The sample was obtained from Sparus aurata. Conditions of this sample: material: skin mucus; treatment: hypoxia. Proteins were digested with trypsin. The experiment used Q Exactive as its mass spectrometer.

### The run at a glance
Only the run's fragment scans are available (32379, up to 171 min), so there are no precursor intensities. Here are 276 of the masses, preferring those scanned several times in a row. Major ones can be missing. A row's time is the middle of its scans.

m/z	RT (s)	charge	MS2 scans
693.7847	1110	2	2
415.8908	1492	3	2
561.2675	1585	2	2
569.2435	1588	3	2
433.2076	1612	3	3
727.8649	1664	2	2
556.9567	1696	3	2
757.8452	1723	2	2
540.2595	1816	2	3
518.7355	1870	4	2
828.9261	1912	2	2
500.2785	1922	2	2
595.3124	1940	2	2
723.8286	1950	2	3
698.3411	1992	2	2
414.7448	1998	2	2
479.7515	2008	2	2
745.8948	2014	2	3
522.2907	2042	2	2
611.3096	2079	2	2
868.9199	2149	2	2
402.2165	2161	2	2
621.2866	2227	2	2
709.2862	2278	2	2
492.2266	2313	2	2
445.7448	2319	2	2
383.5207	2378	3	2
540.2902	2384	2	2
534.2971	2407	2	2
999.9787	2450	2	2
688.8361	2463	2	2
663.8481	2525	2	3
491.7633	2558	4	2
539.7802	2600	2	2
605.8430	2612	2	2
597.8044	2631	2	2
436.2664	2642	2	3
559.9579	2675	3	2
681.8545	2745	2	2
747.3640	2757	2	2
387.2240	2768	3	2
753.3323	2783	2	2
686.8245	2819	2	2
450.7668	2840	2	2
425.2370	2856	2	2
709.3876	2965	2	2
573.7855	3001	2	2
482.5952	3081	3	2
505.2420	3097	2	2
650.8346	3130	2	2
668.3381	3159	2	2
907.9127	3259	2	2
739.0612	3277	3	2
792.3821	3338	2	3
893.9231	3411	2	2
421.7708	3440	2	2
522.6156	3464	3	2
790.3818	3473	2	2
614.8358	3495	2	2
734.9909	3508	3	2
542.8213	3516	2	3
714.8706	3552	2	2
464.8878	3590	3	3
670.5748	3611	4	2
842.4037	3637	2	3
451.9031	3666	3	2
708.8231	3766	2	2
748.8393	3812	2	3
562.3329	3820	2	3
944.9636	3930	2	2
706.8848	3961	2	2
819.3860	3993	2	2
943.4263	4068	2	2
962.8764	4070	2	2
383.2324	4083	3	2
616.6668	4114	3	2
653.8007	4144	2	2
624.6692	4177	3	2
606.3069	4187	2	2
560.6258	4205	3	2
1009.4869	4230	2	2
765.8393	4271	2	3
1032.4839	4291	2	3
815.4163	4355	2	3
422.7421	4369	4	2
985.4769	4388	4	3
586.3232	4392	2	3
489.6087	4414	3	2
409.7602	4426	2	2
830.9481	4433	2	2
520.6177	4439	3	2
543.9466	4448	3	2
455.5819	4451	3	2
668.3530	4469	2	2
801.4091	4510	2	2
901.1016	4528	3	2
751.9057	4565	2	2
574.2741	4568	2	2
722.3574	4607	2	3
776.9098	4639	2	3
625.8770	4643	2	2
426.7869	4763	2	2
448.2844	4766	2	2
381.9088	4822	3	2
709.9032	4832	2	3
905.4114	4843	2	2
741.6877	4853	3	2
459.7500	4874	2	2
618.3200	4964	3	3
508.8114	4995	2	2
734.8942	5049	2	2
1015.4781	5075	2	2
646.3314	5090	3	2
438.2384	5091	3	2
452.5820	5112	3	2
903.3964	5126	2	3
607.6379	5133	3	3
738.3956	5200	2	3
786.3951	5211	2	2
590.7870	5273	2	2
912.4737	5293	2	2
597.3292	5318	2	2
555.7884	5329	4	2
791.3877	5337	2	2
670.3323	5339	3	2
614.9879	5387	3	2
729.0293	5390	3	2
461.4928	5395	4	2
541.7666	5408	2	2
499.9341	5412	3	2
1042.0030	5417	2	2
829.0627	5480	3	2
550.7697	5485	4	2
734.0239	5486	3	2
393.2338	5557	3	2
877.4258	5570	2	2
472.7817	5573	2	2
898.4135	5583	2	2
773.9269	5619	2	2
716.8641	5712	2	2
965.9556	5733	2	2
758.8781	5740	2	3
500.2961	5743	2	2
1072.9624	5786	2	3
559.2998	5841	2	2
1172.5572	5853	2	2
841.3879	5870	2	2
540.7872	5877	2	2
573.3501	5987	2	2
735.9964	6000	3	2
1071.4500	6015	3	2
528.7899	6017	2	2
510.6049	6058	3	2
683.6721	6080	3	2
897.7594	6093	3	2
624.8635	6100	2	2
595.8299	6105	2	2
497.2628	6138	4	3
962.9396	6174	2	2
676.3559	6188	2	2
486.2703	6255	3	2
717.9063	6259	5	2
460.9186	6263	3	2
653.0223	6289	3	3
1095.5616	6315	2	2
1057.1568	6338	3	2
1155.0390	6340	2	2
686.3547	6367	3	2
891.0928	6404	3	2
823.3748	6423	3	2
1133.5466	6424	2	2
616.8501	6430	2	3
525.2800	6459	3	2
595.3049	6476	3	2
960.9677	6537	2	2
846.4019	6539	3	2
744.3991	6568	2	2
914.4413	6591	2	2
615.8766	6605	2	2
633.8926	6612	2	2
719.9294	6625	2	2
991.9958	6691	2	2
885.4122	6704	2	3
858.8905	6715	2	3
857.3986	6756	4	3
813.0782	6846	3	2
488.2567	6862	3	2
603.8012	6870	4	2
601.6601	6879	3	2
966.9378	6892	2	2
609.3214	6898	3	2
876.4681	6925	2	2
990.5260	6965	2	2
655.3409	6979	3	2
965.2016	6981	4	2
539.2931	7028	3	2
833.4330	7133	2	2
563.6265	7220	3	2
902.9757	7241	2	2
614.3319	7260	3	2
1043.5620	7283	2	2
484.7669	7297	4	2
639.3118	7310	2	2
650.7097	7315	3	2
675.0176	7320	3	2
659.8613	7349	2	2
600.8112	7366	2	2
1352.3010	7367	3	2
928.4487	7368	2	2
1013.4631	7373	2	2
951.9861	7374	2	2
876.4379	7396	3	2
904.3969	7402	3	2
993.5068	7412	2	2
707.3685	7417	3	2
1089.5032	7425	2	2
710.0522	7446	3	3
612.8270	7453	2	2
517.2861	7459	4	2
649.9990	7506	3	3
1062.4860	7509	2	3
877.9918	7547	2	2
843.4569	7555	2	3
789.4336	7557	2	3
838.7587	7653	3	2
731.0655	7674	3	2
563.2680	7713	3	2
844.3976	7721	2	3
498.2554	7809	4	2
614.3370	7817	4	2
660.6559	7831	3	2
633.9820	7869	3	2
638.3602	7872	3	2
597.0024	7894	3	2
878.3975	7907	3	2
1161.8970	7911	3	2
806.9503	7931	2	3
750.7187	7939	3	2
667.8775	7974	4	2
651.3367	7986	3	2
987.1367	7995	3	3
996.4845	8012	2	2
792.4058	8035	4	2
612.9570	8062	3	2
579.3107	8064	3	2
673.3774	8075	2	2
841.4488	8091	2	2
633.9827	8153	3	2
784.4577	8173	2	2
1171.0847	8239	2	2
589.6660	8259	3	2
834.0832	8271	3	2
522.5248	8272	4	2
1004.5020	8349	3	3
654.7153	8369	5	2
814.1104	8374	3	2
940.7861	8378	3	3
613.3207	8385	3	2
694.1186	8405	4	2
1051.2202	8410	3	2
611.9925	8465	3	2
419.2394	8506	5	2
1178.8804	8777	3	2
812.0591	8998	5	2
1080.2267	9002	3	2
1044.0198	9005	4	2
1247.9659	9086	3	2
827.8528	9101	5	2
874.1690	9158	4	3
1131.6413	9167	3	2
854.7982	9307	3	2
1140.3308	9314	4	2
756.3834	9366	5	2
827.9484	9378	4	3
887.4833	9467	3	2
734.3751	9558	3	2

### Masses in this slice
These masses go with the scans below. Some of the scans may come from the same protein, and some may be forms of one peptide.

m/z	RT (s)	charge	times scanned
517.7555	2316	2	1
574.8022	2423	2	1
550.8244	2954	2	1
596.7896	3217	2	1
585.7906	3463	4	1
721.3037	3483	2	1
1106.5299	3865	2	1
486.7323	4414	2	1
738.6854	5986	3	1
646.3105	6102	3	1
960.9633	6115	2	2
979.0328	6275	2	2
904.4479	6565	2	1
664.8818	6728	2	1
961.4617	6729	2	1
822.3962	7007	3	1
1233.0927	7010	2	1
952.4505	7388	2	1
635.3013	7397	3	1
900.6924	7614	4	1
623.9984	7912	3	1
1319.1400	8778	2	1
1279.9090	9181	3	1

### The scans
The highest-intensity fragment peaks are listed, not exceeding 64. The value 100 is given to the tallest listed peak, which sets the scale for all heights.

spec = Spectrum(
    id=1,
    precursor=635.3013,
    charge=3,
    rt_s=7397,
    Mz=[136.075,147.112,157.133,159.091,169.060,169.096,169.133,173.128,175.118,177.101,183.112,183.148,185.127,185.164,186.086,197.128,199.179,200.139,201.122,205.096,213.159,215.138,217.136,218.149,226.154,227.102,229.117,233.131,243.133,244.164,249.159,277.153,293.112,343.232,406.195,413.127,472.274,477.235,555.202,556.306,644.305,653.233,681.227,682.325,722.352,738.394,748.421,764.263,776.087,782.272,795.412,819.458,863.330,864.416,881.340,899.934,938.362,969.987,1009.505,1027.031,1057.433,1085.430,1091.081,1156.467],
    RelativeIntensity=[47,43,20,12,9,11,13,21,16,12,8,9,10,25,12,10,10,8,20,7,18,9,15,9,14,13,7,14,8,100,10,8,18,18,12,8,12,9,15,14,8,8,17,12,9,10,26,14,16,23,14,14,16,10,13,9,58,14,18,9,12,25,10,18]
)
Assignments: 147.112 (y1), 244.164 (y2), 343.232 (y3), 472.274 (y4), 748.421 (y6), 819.458 (y7), 169.060 (b2), 413.127 (b4), 681.227 (b6), 782.272 (b7), 881.340 (b8), 938.362 (b9), 1085.430 (b10), 1156.467 (b11), 226.154 (y2-H2O), 764.263 (b7-H2O), 863.330 (b8-H2O), 653.233 (a6), 1057.433 (a10), 157.133 (int. AI-CO), 169.133 (int. VP-CO), 173.128 (int. TV-CO), 177.101 (int. GF-CO), 183.112 (int. TV-H2O), 185.127 (int. AI), 197.128 (int. VP), 201.122 (int. TV), 205.096 (int. GF), 229.117 (int. EV), 249.159 (int. IY-CO), 277.153 (int. IY), 293.112 (int. YE), 406.195 (int. IYE), 477.235 (int. AIYE), 136.075 (imm(Y))
Best candidate: [Gln->pyro-Glu]-QGEDMHTVGFAIYEVPK, probability 0.99

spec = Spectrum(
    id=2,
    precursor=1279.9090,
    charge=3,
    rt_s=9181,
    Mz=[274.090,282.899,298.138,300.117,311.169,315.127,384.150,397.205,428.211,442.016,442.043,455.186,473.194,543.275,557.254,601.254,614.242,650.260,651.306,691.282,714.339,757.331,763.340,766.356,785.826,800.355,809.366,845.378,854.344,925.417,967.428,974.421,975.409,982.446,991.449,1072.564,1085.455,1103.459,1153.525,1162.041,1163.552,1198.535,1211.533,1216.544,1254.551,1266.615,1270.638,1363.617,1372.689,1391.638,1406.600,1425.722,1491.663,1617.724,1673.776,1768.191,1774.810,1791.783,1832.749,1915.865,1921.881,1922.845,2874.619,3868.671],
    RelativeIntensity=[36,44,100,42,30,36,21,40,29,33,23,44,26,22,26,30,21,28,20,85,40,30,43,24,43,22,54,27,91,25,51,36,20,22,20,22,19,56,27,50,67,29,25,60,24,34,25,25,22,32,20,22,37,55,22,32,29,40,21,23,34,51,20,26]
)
Assignments: 650.260 (y6), 763.340 (y7), 991.449 (y9), 1406.600 (y13), 1915.865 (y18), 473.194 (b6), 601.254 (b7), 714.339 (b8), 845.378 (b9), 974.421 (b10), 1103.459 (b11), 1216.544 (b12), 1363.617 (b13), 1491.663 (b14), 1791.783 (b18), 1922.845 (b19), 455.186 (b6-H2O), 1085.455 (b11-H2O), 1198.535 (b12-H2O), 298.138 (int. PEA), 315.127 (int. GEQ), 397.205 (int. PEAV), 428.211 (int. GEQL)
Best candidate: AGSAGEQLMEELFQGEGGMPEAVLGNEDVELGQESTE, probability 0.90

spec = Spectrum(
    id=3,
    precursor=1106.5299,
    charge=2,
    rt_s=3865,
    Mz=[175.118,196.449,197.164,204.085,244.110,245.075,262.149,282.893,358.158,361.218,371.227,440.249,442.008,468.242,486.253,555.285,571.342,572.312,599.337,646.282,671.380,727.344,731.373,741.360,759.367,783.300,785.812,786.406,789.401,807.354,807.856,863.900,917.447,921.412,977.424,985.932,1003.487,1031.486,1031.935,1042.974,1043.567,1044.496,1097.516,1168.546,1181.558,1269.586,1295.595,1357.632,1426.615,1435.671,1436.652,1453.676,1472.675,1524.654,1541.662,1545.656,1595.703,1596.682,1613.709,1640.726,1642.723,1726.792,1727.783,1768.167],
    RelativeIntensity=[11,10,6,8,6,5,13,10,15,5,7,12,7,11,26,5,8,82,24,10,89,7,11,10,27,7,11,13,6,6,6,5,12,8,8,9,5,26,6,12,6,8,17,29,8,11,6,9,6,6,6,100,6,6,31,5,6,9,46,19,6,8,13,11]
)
Assignments: 175.118 (y1), 262.149 (y2), 361.218 (y3), 572.312 (y5), 671.380 (y6), 786.406 (y7), 917.447 (y8), 1031.486 (y9), 1168.546 (y10), 1269.586 (y11), 1453.676 (y13), 727.344 (y13^2), 1613.709 (y14), 807.354 (y14^2), 1726.792 (y15), 863.900 (y15^2), 921.412 (y16^2), 985.932 (y17^2), 371.227 (b3), 486.253 (b4), 599.337 (b5), 759.367 (b6), 1044.496 (b9), 1181.558 (b10), 1295.595 (b11), 1541.662 (b13), 1640.726 (b14), 555.285 (y5-NH3), 1435.671 (y13-H2O), 1436.652 (y13-NH3), 1595.703 (y14-H2O), 1596.682 (y14-NH3), 977.424 (y17-NH3^2), 468.242 (b4-H2O), 741.360 (b6-H2O), 571.342 (a5), 731.373 (a6), 1097.516 (prec-H2O^2), 245.075 (int. ED), 358.158 (int. LED), 807.856 (y14^2 isotope), 1727.783 (y15 isotope)
Best candidate: KLEDIC[Carbamidomethyl]PSTHNMDVPNVSR, probability 0.99

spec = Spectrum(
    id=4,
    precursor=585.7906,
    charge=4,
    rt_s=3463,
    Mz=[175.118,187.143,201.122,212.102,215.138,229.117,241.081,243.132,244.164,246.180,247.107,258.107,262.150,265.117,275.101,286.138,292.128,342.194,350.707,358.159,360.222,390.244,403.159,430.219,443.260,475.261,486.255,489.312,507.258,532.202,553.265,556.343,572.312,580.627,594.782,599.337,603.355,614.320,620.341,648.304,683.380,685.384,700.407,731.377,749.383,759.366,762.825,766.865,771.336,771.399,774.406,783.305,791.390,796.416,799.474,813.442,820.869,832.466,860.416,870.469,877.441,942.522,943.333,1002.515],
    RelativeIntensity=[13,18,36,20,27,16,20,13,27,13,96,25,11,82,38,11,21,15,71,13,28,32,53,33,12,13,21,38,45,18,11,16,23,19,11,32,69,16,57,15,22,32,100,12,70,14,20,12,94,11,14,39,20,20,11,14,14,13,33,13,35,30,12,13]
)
Against scan 3, this peptide measures about 128.09 Da heavier. Recurring here: scan 3's b4, b5 and b6. Moved by the same mass, divided by the ion's charge: that scan's y2 to 390.244 (y3 here), y3 to 489.312 (y4 here), y5 to 700.407 (y6 here), y6 to 799.474 (y7 here), y13^2 to 791.390 (y14^2 here).
Assignments: 390.244 (y3), 489.312 (y4), 603.355 (y5), 700.407 (y6), 350.707 (y6^2), 799.474 (y7), 791.390 (y14^2), 486.255 (b4), 599.337 (b5), 759.366 (b6), 648.304 (b11^2), 771.336 (b13^2), 820.869 (b14^2), 683.380 (y6-NH3), 342.194 (y6-NH3^2), 762.825 (b13-NH3^2), 731.377 (a6), 286.138 (int. PST), 358.159 (int. LED)
Best candidate: KLEDIC[Carbamidomethyl]PSTHNMDVPNVSRK, probability 0.90
Apparently also in the isolation window: EYQELM[Oxidation]NVK [z=2] - 246.180 (y2), 360.222 (y3), 507.258 (y4), 620.341 (y5), 749.383 (y6), 877.441 (y7)

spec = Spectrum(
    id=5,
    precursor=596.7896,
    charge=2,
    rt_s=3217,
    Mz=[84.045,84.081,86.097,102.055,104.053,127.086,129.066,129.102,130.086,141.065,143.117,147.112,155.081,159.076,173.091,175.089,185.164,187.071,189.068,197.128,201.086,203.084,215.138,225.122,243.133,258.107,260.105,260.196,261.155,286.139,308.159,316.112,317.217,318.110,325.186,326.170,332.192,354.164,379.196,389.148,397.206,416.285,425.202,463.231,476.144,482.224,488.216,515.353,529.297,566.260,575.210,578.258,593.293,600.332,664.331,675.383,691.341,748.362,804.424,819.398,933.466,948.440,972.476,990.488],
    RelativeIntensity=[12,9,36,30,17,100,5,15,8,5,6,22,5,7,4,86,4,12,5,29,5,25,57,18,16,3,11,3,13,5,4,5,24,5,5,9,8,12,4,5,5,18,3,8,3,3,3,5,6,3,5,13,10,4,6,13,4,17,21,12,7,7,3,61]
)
Assignments: 147.112 (y1), 260.196 (y2), 317.217 (y3), 416.285 (y4), 515.353 (y5), 675.383 (y6), 804.424 (y7), 933.466 (y8), 990.488 (y9), 203.084 (b2), 260.105 (b3), 389.148 (b4), 129.102 (y1-H2O), 130.086 (y1-NH3), 972.476 (y9-H2O), 175.089 (a2), 159.076 (int. GE-CO), 187.071 (int. GE), 189.068 (int. MG), 316.112 (int. GEE), 318.110 (int. MGE), 476.144 (int. GEEC[Carbamidomethyl]), 488.216 (int. EC[Carbamidomethyl]VV), 84.045 (imm(E-H2O)), 84.081 (imm(K-NH3)), 86.097 (imm(L/I)), 102.055 (imm(E)), 104.053 (imm(M))
Best candidate: AMGEEC[Carbamidomethyl]VVGIK, probability 0.99

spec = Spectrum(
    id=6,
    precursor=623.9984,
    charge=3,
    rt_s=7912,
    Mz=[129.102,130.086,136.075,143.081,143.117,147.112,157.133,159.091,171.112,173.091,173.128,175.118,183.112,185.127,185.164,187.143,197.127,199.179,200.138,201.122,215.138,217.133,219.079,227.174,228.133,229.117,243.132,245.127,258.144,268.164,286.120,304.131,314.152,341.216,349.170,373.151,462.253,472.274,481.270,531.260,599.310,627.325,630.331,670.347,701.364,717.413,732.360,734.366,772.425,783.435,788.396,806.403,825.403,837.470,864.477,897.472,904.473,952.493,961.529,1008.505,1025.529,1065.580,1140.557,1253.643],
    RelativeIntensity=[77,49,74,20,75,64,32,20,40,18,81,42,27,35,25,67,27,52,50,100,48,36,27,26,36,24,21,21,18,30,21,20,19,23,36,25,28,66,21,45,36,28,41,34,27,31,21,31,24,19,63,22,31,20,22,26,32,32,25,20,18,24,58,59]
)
Assignments: 147.112 (y1), 349.170 (y3), 462.253 (y4), 599.310 (y5), 670.347 (y6), 783.435 (y7), 897.472 (y8), 1025.529 (y9), 1140.557 (y10), 1253.643 (y11), 627.325 (y11^2), 201.122 (b2), 129.102 (y1-H2O), 130.086 (y1-NH3), 1008.505 (y9-NH3), 183.112 (b2-H2O), 314.152 (b3-H2O), 173.128 (a2), 286.120 (int. MAT-H2O), 304.131 (int. MAT)
Best candidate: ISMATILDQNLAHLSDK, probability 0.99

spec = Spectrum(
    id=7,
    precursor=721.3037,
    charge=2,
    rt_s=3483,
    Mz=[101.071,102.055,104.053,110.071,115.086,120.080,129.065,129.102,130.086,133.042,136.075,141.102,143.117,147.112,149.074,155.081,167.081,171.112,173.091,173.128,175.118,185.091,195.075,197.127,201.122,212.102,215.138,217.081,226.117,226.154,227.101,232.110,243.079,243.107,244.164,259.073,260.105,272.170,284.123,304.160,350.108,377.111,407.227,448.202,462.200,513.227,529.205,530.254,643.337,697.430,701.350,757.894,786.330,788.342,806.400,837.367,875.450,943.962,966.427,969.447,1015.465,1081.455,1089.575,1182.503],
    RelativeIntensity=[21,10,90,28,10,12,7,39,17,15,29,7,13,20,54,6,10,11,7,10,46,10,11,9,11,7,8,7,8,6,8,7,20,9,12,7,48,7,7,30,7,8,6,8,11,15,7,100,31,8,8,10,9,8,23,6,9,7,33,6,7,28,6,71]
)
Assignments: 175.118 (y1), 304.160 (y2), 530.254 (y4), 643.337 (y5), 806.400 (y6), 966.427 (y7), 1081.455 (y8), 1182.503 (y9), 260.105 (b2), 513.227 (y4-NH3), 243.079 (b2-NH3), 232.110 (a2), 217.081 (int. TD), 227.101 (int. PE), 377.111 (int. TDC[Carbamidomethyl]), 101.071 (imm(Q)), 102.055 (imm(E)), 104.053 (imm(M)), 133.042 (imm(C(cam))), 136.075 (imm(Y))
Best candidate: MQTDC[Carbamidomethyl]YLPEER, probability 0.90

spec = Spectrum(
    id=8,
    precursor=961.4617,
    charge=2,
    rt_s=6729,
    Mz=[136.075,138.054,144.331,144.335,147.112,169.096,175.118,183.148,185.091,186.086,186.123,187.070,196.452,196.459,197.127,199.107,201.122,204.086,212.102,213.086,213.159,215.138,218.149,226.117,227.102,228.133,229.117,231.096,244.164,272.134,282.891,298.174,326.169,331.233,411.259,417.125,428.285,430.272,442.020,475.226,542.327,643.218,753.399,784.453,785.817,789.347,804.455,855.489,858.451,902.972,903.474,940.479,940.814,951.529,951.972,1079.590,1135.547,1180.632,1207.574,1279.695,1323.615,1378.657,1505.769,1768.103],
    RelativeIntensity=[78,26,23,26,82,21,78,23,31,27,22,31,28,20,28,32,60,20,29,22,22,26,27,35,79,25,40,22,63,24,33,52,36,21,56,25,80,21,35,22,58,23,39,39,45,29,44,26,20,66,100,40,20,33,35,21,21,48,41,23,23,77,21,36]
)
Assignments: 147.112 (y1), 218.149 (y2), 331.233 (y3), 428.285 (y4), 542.327 (y5), 804.455 (y7), 951.529 (y8), 1079.590 (y9), 1180.632 (y10), 1279.695 (y11), 753.399 (y13^2), 187.070 (b2), 417.125 (b4), 643.218 (b6), 201.122 (y2-NH3), 411.259 (y4-NH3), 326.169 (int. PEV), 136.075 (imm(Y))
Best candidate: ADDDPEVTQFYVNPIAK, probability 0.99

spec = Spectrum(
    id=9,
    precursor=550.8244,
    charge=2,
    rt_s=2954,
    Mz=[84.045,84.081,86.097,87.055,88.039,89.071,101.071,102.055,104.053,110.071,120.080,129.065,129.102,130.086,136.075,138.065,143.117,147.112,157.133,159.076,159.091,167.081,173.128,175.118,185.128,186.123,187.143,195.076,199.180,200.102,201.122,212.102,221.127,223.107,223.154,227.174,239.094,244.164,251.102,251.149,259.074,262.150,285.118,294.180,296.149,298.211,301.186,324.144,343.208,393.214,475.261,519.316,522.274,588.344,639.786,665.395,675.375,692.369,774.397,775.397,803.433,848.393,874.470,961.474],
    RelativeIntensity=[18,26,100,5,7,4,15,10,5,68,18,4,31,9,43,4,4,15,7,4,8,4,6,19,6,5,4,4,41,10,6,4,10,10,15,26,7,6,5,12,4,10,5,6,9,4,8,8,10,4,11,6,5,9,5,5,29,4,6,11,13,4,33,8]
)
Assignments: 175.118 (y1), 475.261 (y4), 588.344 (y5), 675.375 (y6), 803.433 (y7), 874.470 (y8), 227.174 (b2), 298.211 (b3), 393.214 (y7-H2O^2), 199.180 (a2), 84.045 (imm(Q-NH3)), 86.097 (imm(L/I)), 101.071 (imm(Q))
Best candidate: LLAQSLAQTR, probability 0.99

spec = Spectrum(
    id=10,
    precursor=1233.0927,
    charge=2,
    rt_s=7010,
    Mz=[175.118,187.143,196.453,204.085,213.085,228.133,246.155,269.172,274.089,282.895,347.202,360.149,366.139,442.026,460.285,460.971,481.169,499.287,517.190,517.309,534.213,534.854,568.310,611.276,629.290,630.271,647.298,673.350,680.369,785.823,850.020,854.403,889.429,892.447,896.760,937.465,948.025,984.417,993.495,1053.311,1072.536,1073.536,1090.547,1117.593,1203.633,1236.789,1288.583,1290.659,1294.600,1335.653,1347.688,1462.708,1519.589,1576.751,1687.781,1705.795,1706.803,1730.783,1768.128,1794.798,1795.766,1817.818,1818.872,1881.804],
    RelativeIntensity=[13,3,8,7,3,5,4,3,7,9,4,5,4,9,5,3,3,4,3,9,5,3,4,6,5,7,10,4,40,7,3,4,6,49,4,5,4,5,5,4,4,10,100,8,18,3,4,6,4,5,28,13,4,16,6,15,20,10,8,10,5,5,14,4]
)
Assignments: 175.118 (y1), 246.155 (y2), 347.202 (y3), 460.285 (y4), 517.309 (y5), 680.369 (y6), 892.447 (y8), 993.495 (y9), 1090.547 (y10), 1203.633 (y11), 1290.659 (y12), 1347.688 (y13), 1462.708 (y14), 1576.751 (y15), 1705.795 (y16), 1818.872 (y17), 534.213 (b6), 647.298 (b7), 889.429 (b9), 1072.536 (y10-H2O), 1687.781 (y16-H2O), 517.190 (b6-NH3), 629.290 (b7-H2O), 630.271 (b7-NH3), 213.085 (int. PD), 228.133 (int. NL), 360.149 (int. STGN), 1706.803 (y16 isotope)
Best candidate: SSSTGNLLENDGSLPTPDYGLTAR, probability 0.99

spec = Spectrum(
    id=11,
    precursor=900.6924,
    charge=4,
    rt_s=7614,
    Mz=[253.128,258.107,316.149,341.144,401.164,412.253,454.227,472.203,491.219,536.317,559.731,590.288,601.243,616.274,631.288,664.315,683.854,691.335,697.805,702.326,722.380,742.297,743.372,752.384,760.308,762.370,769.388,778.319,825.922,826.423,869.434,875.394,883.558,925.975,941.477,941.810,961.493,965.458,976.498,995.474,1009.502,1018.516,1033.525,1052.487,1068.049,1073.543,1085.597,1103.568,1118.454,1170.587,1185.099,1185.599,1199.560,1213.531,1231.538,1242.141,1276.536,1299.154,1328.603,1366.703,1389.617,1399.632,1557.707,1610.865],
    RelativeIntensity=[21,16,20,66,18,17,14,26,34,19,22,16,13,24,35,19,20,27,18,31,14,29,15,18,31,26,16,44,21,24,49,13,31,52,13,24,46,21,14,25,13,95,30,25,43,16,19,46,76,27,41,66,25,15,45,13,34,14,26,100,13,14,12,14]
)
Assignments: 491.219 (y5), 590.288 (y6), 691.335 (y7), 762.370 (y8), 976.498 (y10), 1033.525 (y11), 1170.587 (y12), 1366.703 (y14), 683.854 (y14^2), 752.384 (y15^2), 825.922 (y16^2), 869.434 (y17^2), 925.975 (y18^2), 961.493 (y19^2), 1018.516 (y20^2), 1068.049 (y21^2), 1103.568 (y22^2), 1185.099 (y23^2), 1299.154 (y25^2), 941.477 (y27^3), 778.319 (b8), 1118.454 (b11), 1231.538 (b12), 743.372 (y15-H2O^2), 1009.502 (y20-H2O^2), 760.308 (b8-H2O), 1213.531 (b12-H2O), 341.144 (int. PQD), 454.227 (int. PQDI), 826.423 (y16^2 isotope), 941.810 (y27^3 isotope), 1185.599 (y23^2 isotope)
Best candidate: SN[Deamidated]GTNTTTPQDIYAVNAISFHPVHGTLATVGSDGR, probability 0.75; else SNGTN[Deamidated]TTTPQDIYAVNAISFHPVHGTLATVGSDGR, probability 0.15
The site of the modification is ambiguous.

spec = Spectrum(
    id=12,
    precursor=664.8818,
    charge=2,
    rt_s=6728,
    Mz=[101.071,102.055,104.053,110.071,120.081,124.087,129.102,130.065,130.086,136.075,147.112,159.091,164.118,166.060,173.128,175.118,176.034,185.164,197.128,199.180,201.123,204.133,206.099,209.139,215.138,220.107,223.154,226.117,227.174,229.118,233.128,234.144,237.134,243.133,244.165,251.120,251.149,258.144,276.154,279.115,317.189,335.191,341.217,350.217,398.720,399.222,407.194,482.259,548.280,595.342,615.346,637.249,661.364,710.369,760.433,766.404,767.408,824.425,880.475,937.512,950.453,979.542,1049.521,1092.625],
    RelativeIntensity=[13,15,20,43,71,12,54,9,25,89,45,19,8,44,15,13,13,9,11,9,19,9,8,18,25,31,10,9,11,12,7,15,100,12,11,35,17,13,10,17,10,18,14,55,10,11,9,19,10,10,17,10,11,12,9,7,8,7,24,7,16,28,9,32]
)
Assignments: 147.112 (y1), 234.144 (y2), 335.191 (y3), 482.259 (y4), 595.342 (y5), 710.369 (y6), 880.475 (y8), 979.542 (y9), 1092.625 (y10), 615.346 (y11^2), 237.134 (b2), 350.217 (b3), 129.102 (y1-H2O), 130.086 (y1-NH3), 209.139 (a2), 201.123 (int. ID-CO), 223.154 (int. HL-CO), 229.118 (int. ID), 251.149 (int. HL), 399.222 (int. GIDI), 110.071 (imm(H)), 120.081 (imm(F))
Best candidate: VHLVGIDIFTSK, probability 0.99

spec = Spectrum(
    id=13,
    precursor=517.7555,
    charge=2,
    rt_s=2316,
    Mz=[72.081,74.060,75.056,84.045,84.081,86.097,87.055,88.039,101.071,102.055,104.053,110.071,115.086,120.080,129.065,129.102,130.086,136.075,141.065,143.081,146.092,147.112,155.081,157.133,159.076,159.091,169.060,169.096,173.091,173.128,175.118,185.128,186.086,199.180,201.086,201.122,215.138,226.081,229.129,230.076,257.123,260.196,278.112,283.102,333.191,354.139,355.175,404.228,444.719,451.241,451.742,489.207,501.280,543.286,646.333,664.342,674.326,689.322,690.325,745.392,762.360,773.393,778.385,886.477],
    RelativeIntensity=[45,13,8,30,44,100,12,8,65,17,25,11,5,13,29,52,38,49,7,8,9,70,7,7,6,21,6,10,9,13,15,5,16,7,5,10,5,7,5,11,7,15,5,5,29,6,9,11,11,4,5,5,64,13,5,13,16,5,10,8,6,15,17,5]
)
Assignments: 147.112 (y1), 333.191 (y2), 404.228 (y3), 501.280 (y4), 664.342 (y5), 778.385 (y6), 129.065 (b2), 257.123 (b3), 129.102 (y1-H2O), 130.086 (y1-NH3), 354.139 (b4-NH3), 101.071 (a2), 229.129 (a3), 355.175 (int. PAW), 84.045 (imm(Q-NH3)), 84.081 (imm(K-NH3)), 87.055 (imm(N)), 136.075 (imm(Y)), 159.091 (imm(W))
Best candidate: AGQNYPAWK, probability 0.99

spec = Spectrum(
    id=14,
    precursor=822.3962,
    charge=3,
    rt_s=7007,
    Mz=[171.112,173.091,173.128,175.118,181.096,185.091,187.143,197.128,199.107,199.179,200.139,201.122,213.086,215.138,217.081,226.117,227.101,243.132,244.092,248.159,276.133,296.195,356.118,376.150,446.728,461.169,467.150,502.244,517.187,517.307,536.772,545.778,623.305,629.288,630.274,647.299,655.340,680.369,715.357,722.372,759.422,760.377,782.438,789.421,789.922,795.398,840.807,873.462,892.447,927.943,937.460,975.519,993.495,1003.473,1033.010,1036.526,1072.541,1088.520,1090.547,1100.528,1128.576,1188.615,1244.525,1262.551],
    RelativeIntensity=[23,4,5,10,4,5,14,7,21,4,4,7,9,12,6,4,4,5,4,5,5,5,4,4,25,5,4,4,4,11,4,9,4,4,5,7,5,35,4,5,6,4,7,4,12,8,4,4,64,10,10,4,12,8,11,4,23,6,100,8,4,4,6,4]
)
The same neutral mass as scan 10, at another charge and at about the same time. The peaks in common include that scan's b7, y1, y5, y6, y8, y9 and y10.
Assignments: 175.118 (y1), 517.307 (y5), 680.369 (y6), 795.398 (y7), 892.447 (y8), 446.728 (y8^2), 993.495 (y9), 1090.547 (y10), 545.778 (y10^2), 647.299 (b7), 760.377 (b8), 1003.473 (b10), 1262.551 (b13), 1072.541 (y10-H2O), 536.772 (y10-H2O^2), 244.092 (b3-H2O), 517.187 (b6-NH3), 629.288 (b7-H2O), 630.274 (b7-NH3), 1244.525 (b13-H2O), 171.112 (int. GL), 173.091 (int. TA), 173.128 (int. SL-CO), 181.096 (int. PT-H2O), 185.091 (int. PD-CO), 187.143 (int. LT-CO), 197.128 (int. LT-H2O), 199.107 (int. PT), 201.122 (int. SL), 213.086 (int. PD), 215.138 (int. LT), 243.132 (int. LE), 376.150 (int. PDY)
Best candidate: SSSTGNLLENDGSLPTPDYGLTAR, probability 0.90

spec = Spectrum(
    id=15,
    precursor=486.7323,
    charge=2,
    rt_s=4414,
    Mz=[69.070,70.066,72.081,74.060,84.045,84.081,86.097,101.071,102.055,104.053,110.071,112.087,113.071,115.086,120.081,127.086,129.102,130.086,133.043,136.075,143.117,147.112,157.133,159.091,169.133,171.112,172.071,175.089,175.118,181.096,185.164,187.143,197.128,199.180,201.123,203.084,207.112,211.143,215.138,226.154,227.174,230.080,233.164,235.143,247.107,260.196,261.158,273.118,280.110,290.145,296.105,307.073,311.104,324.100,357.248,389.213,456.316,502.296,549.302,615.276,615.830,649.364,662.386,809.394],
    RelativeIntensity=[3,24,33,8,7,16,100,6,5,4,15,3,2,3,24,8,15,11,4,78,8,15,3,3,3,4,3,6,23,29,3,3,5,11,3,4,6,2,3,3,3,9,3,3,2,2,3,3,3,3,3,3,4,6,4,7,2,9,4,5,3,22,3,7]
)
Assignments: 175.118 (y1), 290.145 (y2), 389.213 (y3), 502.296 (y4), 649.364 (y5), 809.394 (y6), 324.100 (b2), 273.118 (y2-NH3), 296.105 (a2), 233.164 (int. FL-CO), 261.158 (int. FL), 72.081 (imm(V)), 86.097 (imm(L/I)), 112.087 (imm(R-NH3)), 120.081 (imm(F)), 133.043 (imm(C(cam))), 136.075 (imm(Y))
Best candidate: YC[Carbamidomethyl]FLVDR, probability 0.99

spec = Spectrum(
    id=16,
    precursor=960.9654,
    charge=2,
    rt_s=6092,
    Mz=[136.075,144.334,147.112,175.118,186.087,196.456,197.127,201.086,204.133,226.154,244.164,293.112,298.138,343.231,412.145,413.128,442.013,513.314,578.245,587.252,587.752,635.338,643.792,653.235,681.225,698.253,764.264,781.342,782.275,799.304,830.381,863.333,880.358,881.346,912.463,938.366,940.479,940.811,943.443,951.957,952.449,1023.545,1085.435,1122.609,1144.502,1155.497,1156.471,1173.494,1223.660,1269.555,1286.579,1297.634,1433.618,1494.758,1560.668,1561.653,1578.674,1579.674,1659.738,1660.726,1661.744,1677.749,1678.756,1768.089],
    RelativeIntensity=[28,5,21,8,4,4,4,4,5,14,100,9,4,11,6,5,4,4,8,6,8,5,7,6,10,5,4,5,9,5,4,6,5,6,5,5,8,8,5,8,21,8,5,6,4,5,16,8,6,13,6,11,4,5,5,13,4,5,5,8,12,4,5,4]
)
Compared with scan 1, this peptide measures about 17.03 Da heavier. The peaks in common include scan 1's y1, y2 and y3. Shifted by that mass: that scan's b6 to 698.253, b7 to 799.304, b11 to 1173.494.
Assignments: 147.112 (y1), 244.164 (y2), 343.231 (y3), 635.338 (y5), 1023.545 (y9), 1122.609 (y10), 1223.660 (y11), 186.087 (b2), 698.253 (b6), 799.304 (b7), 1173.494 (b11), 587.252 (b11^2), 1286.579 (b12), 643.792 (b12^2), 1578.674 (b14), 1677.749 (b15), 226.154 (y2-H2O), 412.145 (b4-H2O), 413.128 (b4-NH3), 681.225 (b6-NH3), 782.275 (b7-NH3), 880.358 (b8-H2O), 881.346 (b8-NH3), 938.366 (b9-NH3), 1085.435 (b10-NH3), 1156.471 (b11-NH3), 578.245 (b11-H2O^2), 1269.555 (b12-NH3), 1560.668 (b14-H2O), 1561.653 (b14-NH3), 1659.738 (b15-H2O), 1660.726 (b15-NH3), 830.381 (b15-H2O^2), 951.957 (prec-H2O^2), 952.449 (prec-NH3^2), 197.127 (int. VP), 293.112 (int. YE), 136.075 (imm(Y)), 1579.674 (b14 isotope), 1678.756 (b15 isotope)
Best candidate: QGEDMHTVGFAIYEVPK, probability 0.99

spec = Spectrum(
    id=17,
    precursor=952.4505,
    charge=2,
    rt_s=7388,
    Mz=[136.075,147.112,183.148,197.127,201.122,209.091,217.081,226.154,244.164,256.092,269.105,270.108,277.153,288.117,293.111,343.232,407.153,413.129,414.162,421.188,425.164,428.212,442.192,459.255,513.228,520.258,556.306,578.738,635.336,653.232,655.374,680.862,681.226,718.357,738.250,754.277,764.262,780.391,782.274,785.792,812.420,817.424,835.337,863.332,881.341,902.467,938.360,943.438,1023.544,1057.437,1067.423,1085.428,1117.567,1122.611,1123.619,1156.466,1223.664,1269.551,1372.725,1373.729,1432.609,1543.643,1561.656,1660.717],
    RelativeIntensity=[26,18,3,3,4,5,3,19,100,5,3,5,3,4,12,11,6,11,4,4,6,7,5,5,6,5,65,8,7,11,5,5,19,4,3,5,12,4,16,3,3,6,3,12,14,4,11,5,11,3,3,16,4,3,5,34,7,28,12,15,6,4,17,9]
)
Same neutral mass as scan 1, at another charge and at about the same time. Shared peaks include that scan's b7, b8, b9, b10, b11, y1, y2 and y3.
Assignments: 147.112 (y1), 244.164 (y2), 343.232 (y3), 635.336 (y5), 1023.544 (y9), 1122.611 (y10), 1223.664 (y11), 680.862 (y12^2), 413.129 (b4), 681.226 (b6), 782.274 (b7), 881.341 (b8), 938.360 (b9), 1085.428 (b10), 1156.466 (b11), 578.738 (b11^2), 1269.551 (b12), 1432.609 (b13), 1561.656 (b14), 1660.717 (b15), 226.154 (y2-H2O), 764.262 (b7-H2O), 863.332 (b8-H2O), 1067.423 (b10-H2O), 1543.643 (b14-H2O), 270.108 (a3), 653.232 (a6), 754.277 (a7), 1057.437 (a10), 943.438 (prec-H2O^2), 197.127 (int. VP), 201.122 (int. TV), 269.105 (int. MH), 277.153 (int. IY), 293.111 (int. YE), 136.075 (imm(Y)), 1123.619 (y10 isotope)
Best candidate: [Gln->pyro-Glu]-QGEDMHTVGFAIYEVPK, probability 0.99
Apparently also in the isolation window: GSEASVPSIC[Carbamidomethyl]FLVPPTNK [z=2] - 459.255 (y4), 556.306 (y5), 655.374 (y6), 1372.725 (y12)

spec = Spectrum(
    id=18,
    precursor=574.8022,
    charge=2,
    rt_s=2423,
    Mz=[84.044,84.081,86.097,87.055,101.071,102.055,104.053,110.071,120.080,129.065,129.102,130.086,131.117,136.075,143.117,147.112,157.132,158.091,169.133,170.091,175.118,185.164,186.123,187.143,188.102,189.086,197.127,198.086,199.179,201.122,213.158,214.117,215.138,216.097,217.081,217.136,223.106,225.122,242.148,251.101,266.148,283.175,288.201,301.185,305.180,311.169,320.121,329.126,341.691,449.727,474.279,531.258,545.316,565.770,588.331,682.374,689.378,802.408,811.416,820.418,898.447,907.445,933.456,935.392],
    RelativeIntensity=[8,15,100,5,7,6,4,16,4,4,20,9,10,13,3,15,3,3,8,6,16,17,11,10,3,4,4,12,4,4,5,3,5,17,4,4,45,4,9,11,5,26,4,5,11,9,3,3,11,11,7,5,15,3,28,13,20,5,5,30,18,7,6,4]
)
Assignments: 147.112 (y1), 305.180 (y3), 588.331 (y6), 689.378 (y7), 820.418 (y8), 216.097 (b3), 129.102 (y1-H2O), 130.086 (y1-NH3), 201.122 (y2-NH3), 802.408 (y8-H2O), 198.086 (b3-H2O), 311.169 (b4-H2O), 87.055 (a2), 188.102 (a3), 84.081 (imm(K-NH3)), 86.097 (imm(L/I)), 104.053 (imm(M))
Best candidate: GGTIMTPSVSAK, probability 0.99
Apparently also in the isolation window: SYSEHAWIR [z=2] - 175.118 (y1), 251.101 (b2), 288.201 (y2), 474.279 (y3), 545.316 (y4), 682.374 (y5), 811.416 (y6), 898.447 (y7)

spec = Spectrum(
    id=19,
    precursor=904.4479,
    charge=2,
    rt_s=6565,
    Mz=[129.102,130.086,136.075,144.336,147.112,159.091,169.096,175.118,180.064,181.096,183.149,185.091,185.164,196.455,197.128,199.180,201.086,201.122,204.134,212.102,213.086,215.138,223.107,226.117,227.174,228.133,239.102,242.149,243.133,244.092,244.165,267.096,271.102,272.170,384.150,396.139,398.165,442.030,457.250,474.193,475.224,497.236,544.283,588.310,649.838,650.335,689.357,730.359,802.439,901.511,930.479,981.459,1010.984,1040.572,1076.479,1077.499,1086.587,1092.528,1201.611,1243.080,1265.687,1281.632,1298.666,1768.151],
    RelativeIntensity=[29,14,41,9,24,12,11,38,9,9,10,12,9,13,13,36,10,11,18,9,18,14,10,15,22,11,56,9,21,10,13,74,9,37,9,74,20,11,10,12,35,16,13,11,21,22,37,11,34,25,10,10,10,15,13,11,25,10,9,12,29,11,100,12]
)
Assignments: nothing assigned
Best candidate: unknown

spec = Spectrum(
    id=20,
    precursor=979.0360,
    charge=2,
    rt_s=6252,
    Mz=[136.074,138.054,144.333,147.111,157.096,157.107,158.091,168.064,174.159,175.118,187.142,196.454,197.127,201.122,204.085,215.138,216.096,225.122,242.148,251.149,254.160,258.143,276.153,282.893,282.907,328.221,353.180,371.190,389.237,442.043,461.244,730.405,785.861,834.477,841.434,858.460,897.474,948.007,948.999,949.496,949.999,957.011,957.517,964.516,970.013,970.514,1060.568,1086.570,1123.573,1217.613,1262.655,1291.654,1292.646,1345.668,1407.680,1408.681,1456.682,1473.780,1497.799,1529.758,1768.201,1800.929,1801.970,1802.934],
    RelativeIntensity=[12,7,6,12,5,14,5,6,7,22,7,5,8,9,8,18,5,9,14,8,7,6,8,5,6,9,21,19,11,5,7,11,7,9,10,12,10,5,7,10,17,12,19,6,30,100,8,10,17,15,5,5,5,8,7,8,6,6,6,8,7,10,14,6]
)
Assignments: 175.118 (y1), 461.244 (y5), 834.477 (y8), 1060.568 (y10), 1473.780 (y14), 1800.929 (y17), 254.160 (b2), 897.474 (b8), 1123.573 (b10), 841.434 (b16^2), 157.107 (y1-H2O), 158.091 (y1-NH3), 970.013 (prec-H2O^2), 970.514 (prec-NH3^2)
Best candidate: RPTELVSNPEFILGGATR, probability 0.90

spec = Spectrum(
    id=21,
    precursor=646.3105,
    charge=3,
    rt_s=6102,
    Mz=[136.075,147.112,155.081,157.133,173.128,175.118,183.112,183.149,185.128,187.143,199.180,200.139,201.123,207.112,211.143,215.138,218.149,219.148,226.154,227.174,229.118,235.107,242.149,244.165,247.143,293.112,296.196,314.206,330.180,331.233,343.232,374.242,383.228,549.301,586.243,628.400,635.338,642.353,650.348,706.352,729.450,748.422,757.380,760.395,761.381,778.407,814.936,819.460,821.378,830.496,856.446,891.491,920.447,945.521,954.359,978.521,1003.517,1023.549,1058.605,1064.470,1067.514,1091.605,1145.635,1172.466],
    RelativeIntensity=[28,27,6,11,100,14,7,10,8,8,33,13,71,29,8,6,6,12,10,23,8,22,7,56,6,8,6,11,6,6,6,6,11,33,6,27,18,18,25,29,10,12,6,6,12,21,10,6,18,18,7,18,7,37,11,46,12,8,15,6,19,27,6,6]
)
Against scan 16, the neutral mass is about 15.99 Da heavier. The peaks in common include that scan's y1, y2, y3, y5 and y9.
Assignments: 147.112 (y1), 244.165 (y2), 343.232 (y3), 635.338 (y5), 748.422 (y6), 819.460 (y7), 1023.549 (y9), 226.154 (y2-H2O), 954.359 (b9-NH3), 1172.466 (b11-NH3), 586.243 (b11-H2O^2), 136.075 (imm(Y))
Best candidate: QGEDM[Oxidation]HTVGFAIYEVPK, probability 0.90

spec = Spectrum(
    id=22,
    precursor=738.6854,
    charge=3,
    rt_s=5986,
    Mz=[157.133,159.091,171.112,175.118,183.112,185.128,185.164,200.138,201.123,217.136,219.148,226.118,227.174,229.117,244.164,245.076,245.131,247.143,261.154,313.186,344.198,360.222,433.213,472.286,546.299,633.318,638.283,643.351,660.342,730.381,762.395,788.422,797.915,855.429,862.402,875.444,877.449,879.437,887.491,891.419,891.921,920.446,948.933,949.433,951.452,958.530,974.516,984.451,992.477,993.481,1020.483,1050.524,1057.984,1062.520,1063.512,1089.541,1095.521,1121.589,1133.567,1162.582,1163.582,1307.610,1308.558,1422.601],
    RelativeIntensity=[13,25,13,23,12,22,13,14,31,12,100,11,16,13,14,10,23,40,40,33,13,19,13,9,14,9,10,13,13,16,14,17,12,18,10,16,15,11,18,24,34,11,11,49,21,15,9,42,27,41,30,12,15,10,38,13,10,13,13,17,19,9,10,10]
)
Assignments: 261.154 (y2), 360.222 (y3), 546.299 (y4), 660.342 (y5), 862.402 (y7), 949.433 (y8), 1062.520 (y9), 891.419 (y14^2), 948.933 (y15^2), 984.451 (y16^2), 1057.984 (y17^2), 247.143 (b2), 219.148 (a2), 159.091 (imm(W)), 891.921 (y14^2 isotope)
Best candidate: VFADFRQQC[Carbamidomethyl]LSSDNWVNK, probability 0.99

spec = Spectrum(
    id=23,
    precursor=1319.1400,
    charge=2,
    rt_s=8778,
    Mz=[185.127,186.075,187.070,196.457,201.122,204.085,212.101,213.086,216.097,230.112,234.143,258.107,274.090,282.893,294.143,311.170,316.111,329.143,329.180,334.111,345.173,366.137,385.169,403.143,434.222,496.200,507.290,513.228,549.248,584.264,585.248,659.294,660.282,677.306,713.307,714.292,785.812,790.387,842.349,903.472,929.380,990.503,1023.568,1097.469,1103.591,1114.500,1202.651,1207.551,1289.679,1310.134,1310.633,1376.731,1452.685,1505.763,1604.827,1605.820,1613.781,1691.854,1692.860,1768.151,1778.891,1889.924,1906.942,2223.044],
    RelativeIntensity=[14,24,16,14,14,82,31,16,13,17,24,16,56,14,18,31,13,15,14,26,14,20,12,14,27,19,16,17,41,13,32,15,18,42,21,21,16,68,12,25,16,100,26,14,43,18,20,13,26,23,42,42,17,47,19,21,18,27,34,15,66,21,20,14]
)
Assignments: 234.143 (y2), 434.222 (y4), 549.248 (y5), 677.306 (y6), 790.387 (y7), 903.472 (y8), 990.503 (y9), 1103.591 (y10), 1202.651 (y11), 1289.679 (y12), 1505.763 (y14), 1604.827 (y15), 1691.854 (y16), 1778.891 (y17), 1906.942 (y18), 230.112 (b2), 329.180 (b3), 345.173 (y3-H2O), 659.294 (y6-H2O), 660.282 (y6-NH3), 1889.924 (y18-NH3), 212.101 (b2-H2O), 213.086 (b2-NH3), 311.170 (b3-H2O), 513.228 (b5-H2O), 584.264 (b6-H2O), 585.248 (b6-NH3), 713.307 (b7-H2O), 714.292 (b7-NH3), 842.349 (b8-NH3), 929.380 (b9-NH3), 1114.500 (b11-H2O), 1310.134 (prec-H2O^2), 187.070 (int. DA), 201.122 (int. TV), 216.097 (int. QS), 258.107 (int. EQ), 316.111 (int. DAE), 329.143 (int. AEQ), 403.143 (int. SDAE), 1310.633 (prec-H2O^2 isotope), 1605.820 (y15 isotope), 1692.860 (y16 isotope)
Best candidate: QTVSDAEQSSVESSVISLLQDAESK, probability 0.99

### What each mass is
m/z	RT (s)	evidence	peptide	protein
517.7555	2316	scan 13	AGQNYPAWK	stard14
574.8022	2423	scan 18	GGTIMTPSVSAK	DDX46
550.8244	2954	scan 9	LLAQSLAQTR	BAIAP2
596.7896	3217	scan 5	AMGEEC[Carbamidomethyl]VVGIK	eif5a2
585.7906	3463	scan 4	KLEDIC[Carbamidomethyl]PSTHNMDVPNVSRK	eif5a2
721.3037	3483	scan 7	MQTDC[Carbamidomethyl]YLPEER	NUP98
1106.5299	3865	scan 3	KLEDIC[Carbamidomethyl]PSTHNMDVPNVSR	eif5a2
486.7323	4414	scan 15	YC[Carbamidomethyl]FLVDR	BAIAP2
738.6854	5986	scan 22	VFADFRQQC[Carbamidomethyl]LSSDNWVNK	stard14
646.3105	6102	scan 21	QGEDM[Oxidation]HTVGFAIYEVPK	calpain-2 (U5YQL7)
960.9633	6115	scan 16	QGEDMHTVGFAIYEVPK	calpain-2 (U5YQL7)
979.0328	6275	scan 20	RPTELVSNPEFILGGATR	calpain-2 (U5YQL7)
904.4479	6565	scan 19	unassigned	-
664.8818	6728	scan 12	VHLVGIDIFTSK	eif5a2
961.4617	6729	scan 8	ADDDPEVTQFYVNPIAK	NUP98
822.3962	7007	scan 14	SSSTGNLLENDGSLPTPDYGLTAR	BAIAP2
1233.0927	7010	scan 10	SSSTGNLLENDGSLPTPDYGLTAR	BAIAP2
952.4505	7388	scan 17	[Gln->pyro-Glu]-QGEDMHTVGFAIYEVPK	calpain-2 (U5YQL7)
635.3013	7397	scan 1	[Gln->pyro-Glu]-QGEDMHTVGFAIYEVPK	calpain-2 (U5YQL7)
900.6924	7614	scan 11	SN[Deamidated]GTNTTTPQDIYAVNAISFHPVHGTLATVGSDGR (site uncertain)	RAE1
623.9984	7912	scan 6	ISMATILDQNLAHLSDK	erap2
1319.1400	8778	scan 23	QTVSDAEQSSVESSVISLLQDAESK	WDR11
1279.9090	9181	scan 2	AGSAGEQLMEELFQGEGGMPEAVLGNEDVELGQESTE	WDR11

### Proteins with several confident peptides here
- Scans 1, 16, 17, 20 and 21: 2 peptides of calpain-2 (U5YQL7). These scans cover residues 77-94 and 419-435 of its 697 residues.
- Scans 2 and 23: 2 peptides of WD repeat-containing protein 11 (WDR11, A0A671XGM0). These scans cover residues 642-666 and 1207-1243 of its 1243 residues.
- Scans 3, 4, 5 and 12: 4 peptides of Eukaryotic translation initiation factor 5A (eif5a2, A0A671YTM4). These scans cover residues 57-88 and 141-151 of its 154 residues.
- Scans 7 and 8: 2 peptides of Nuclear pore complex protein Nup98-Nup96 (NUP98, A0A671V005). These scans cover residues 655-671 and 1409-1419 of its 1836 residues.
- Scans 9, 10, 14 and 15: 3 peptides of BAR/IMD domain-containing adapter protein 2 (BAIAP2, A0A671Z0D5). These scans cover residues 200-206 and 475-508 of its 555 residues.
- Scans 13 and 22: 2 peptides of START domain-containing protein 10 (stard14, A0A671UNT3). These scans cover residues 13-30 and 206-214 of its 267 residues.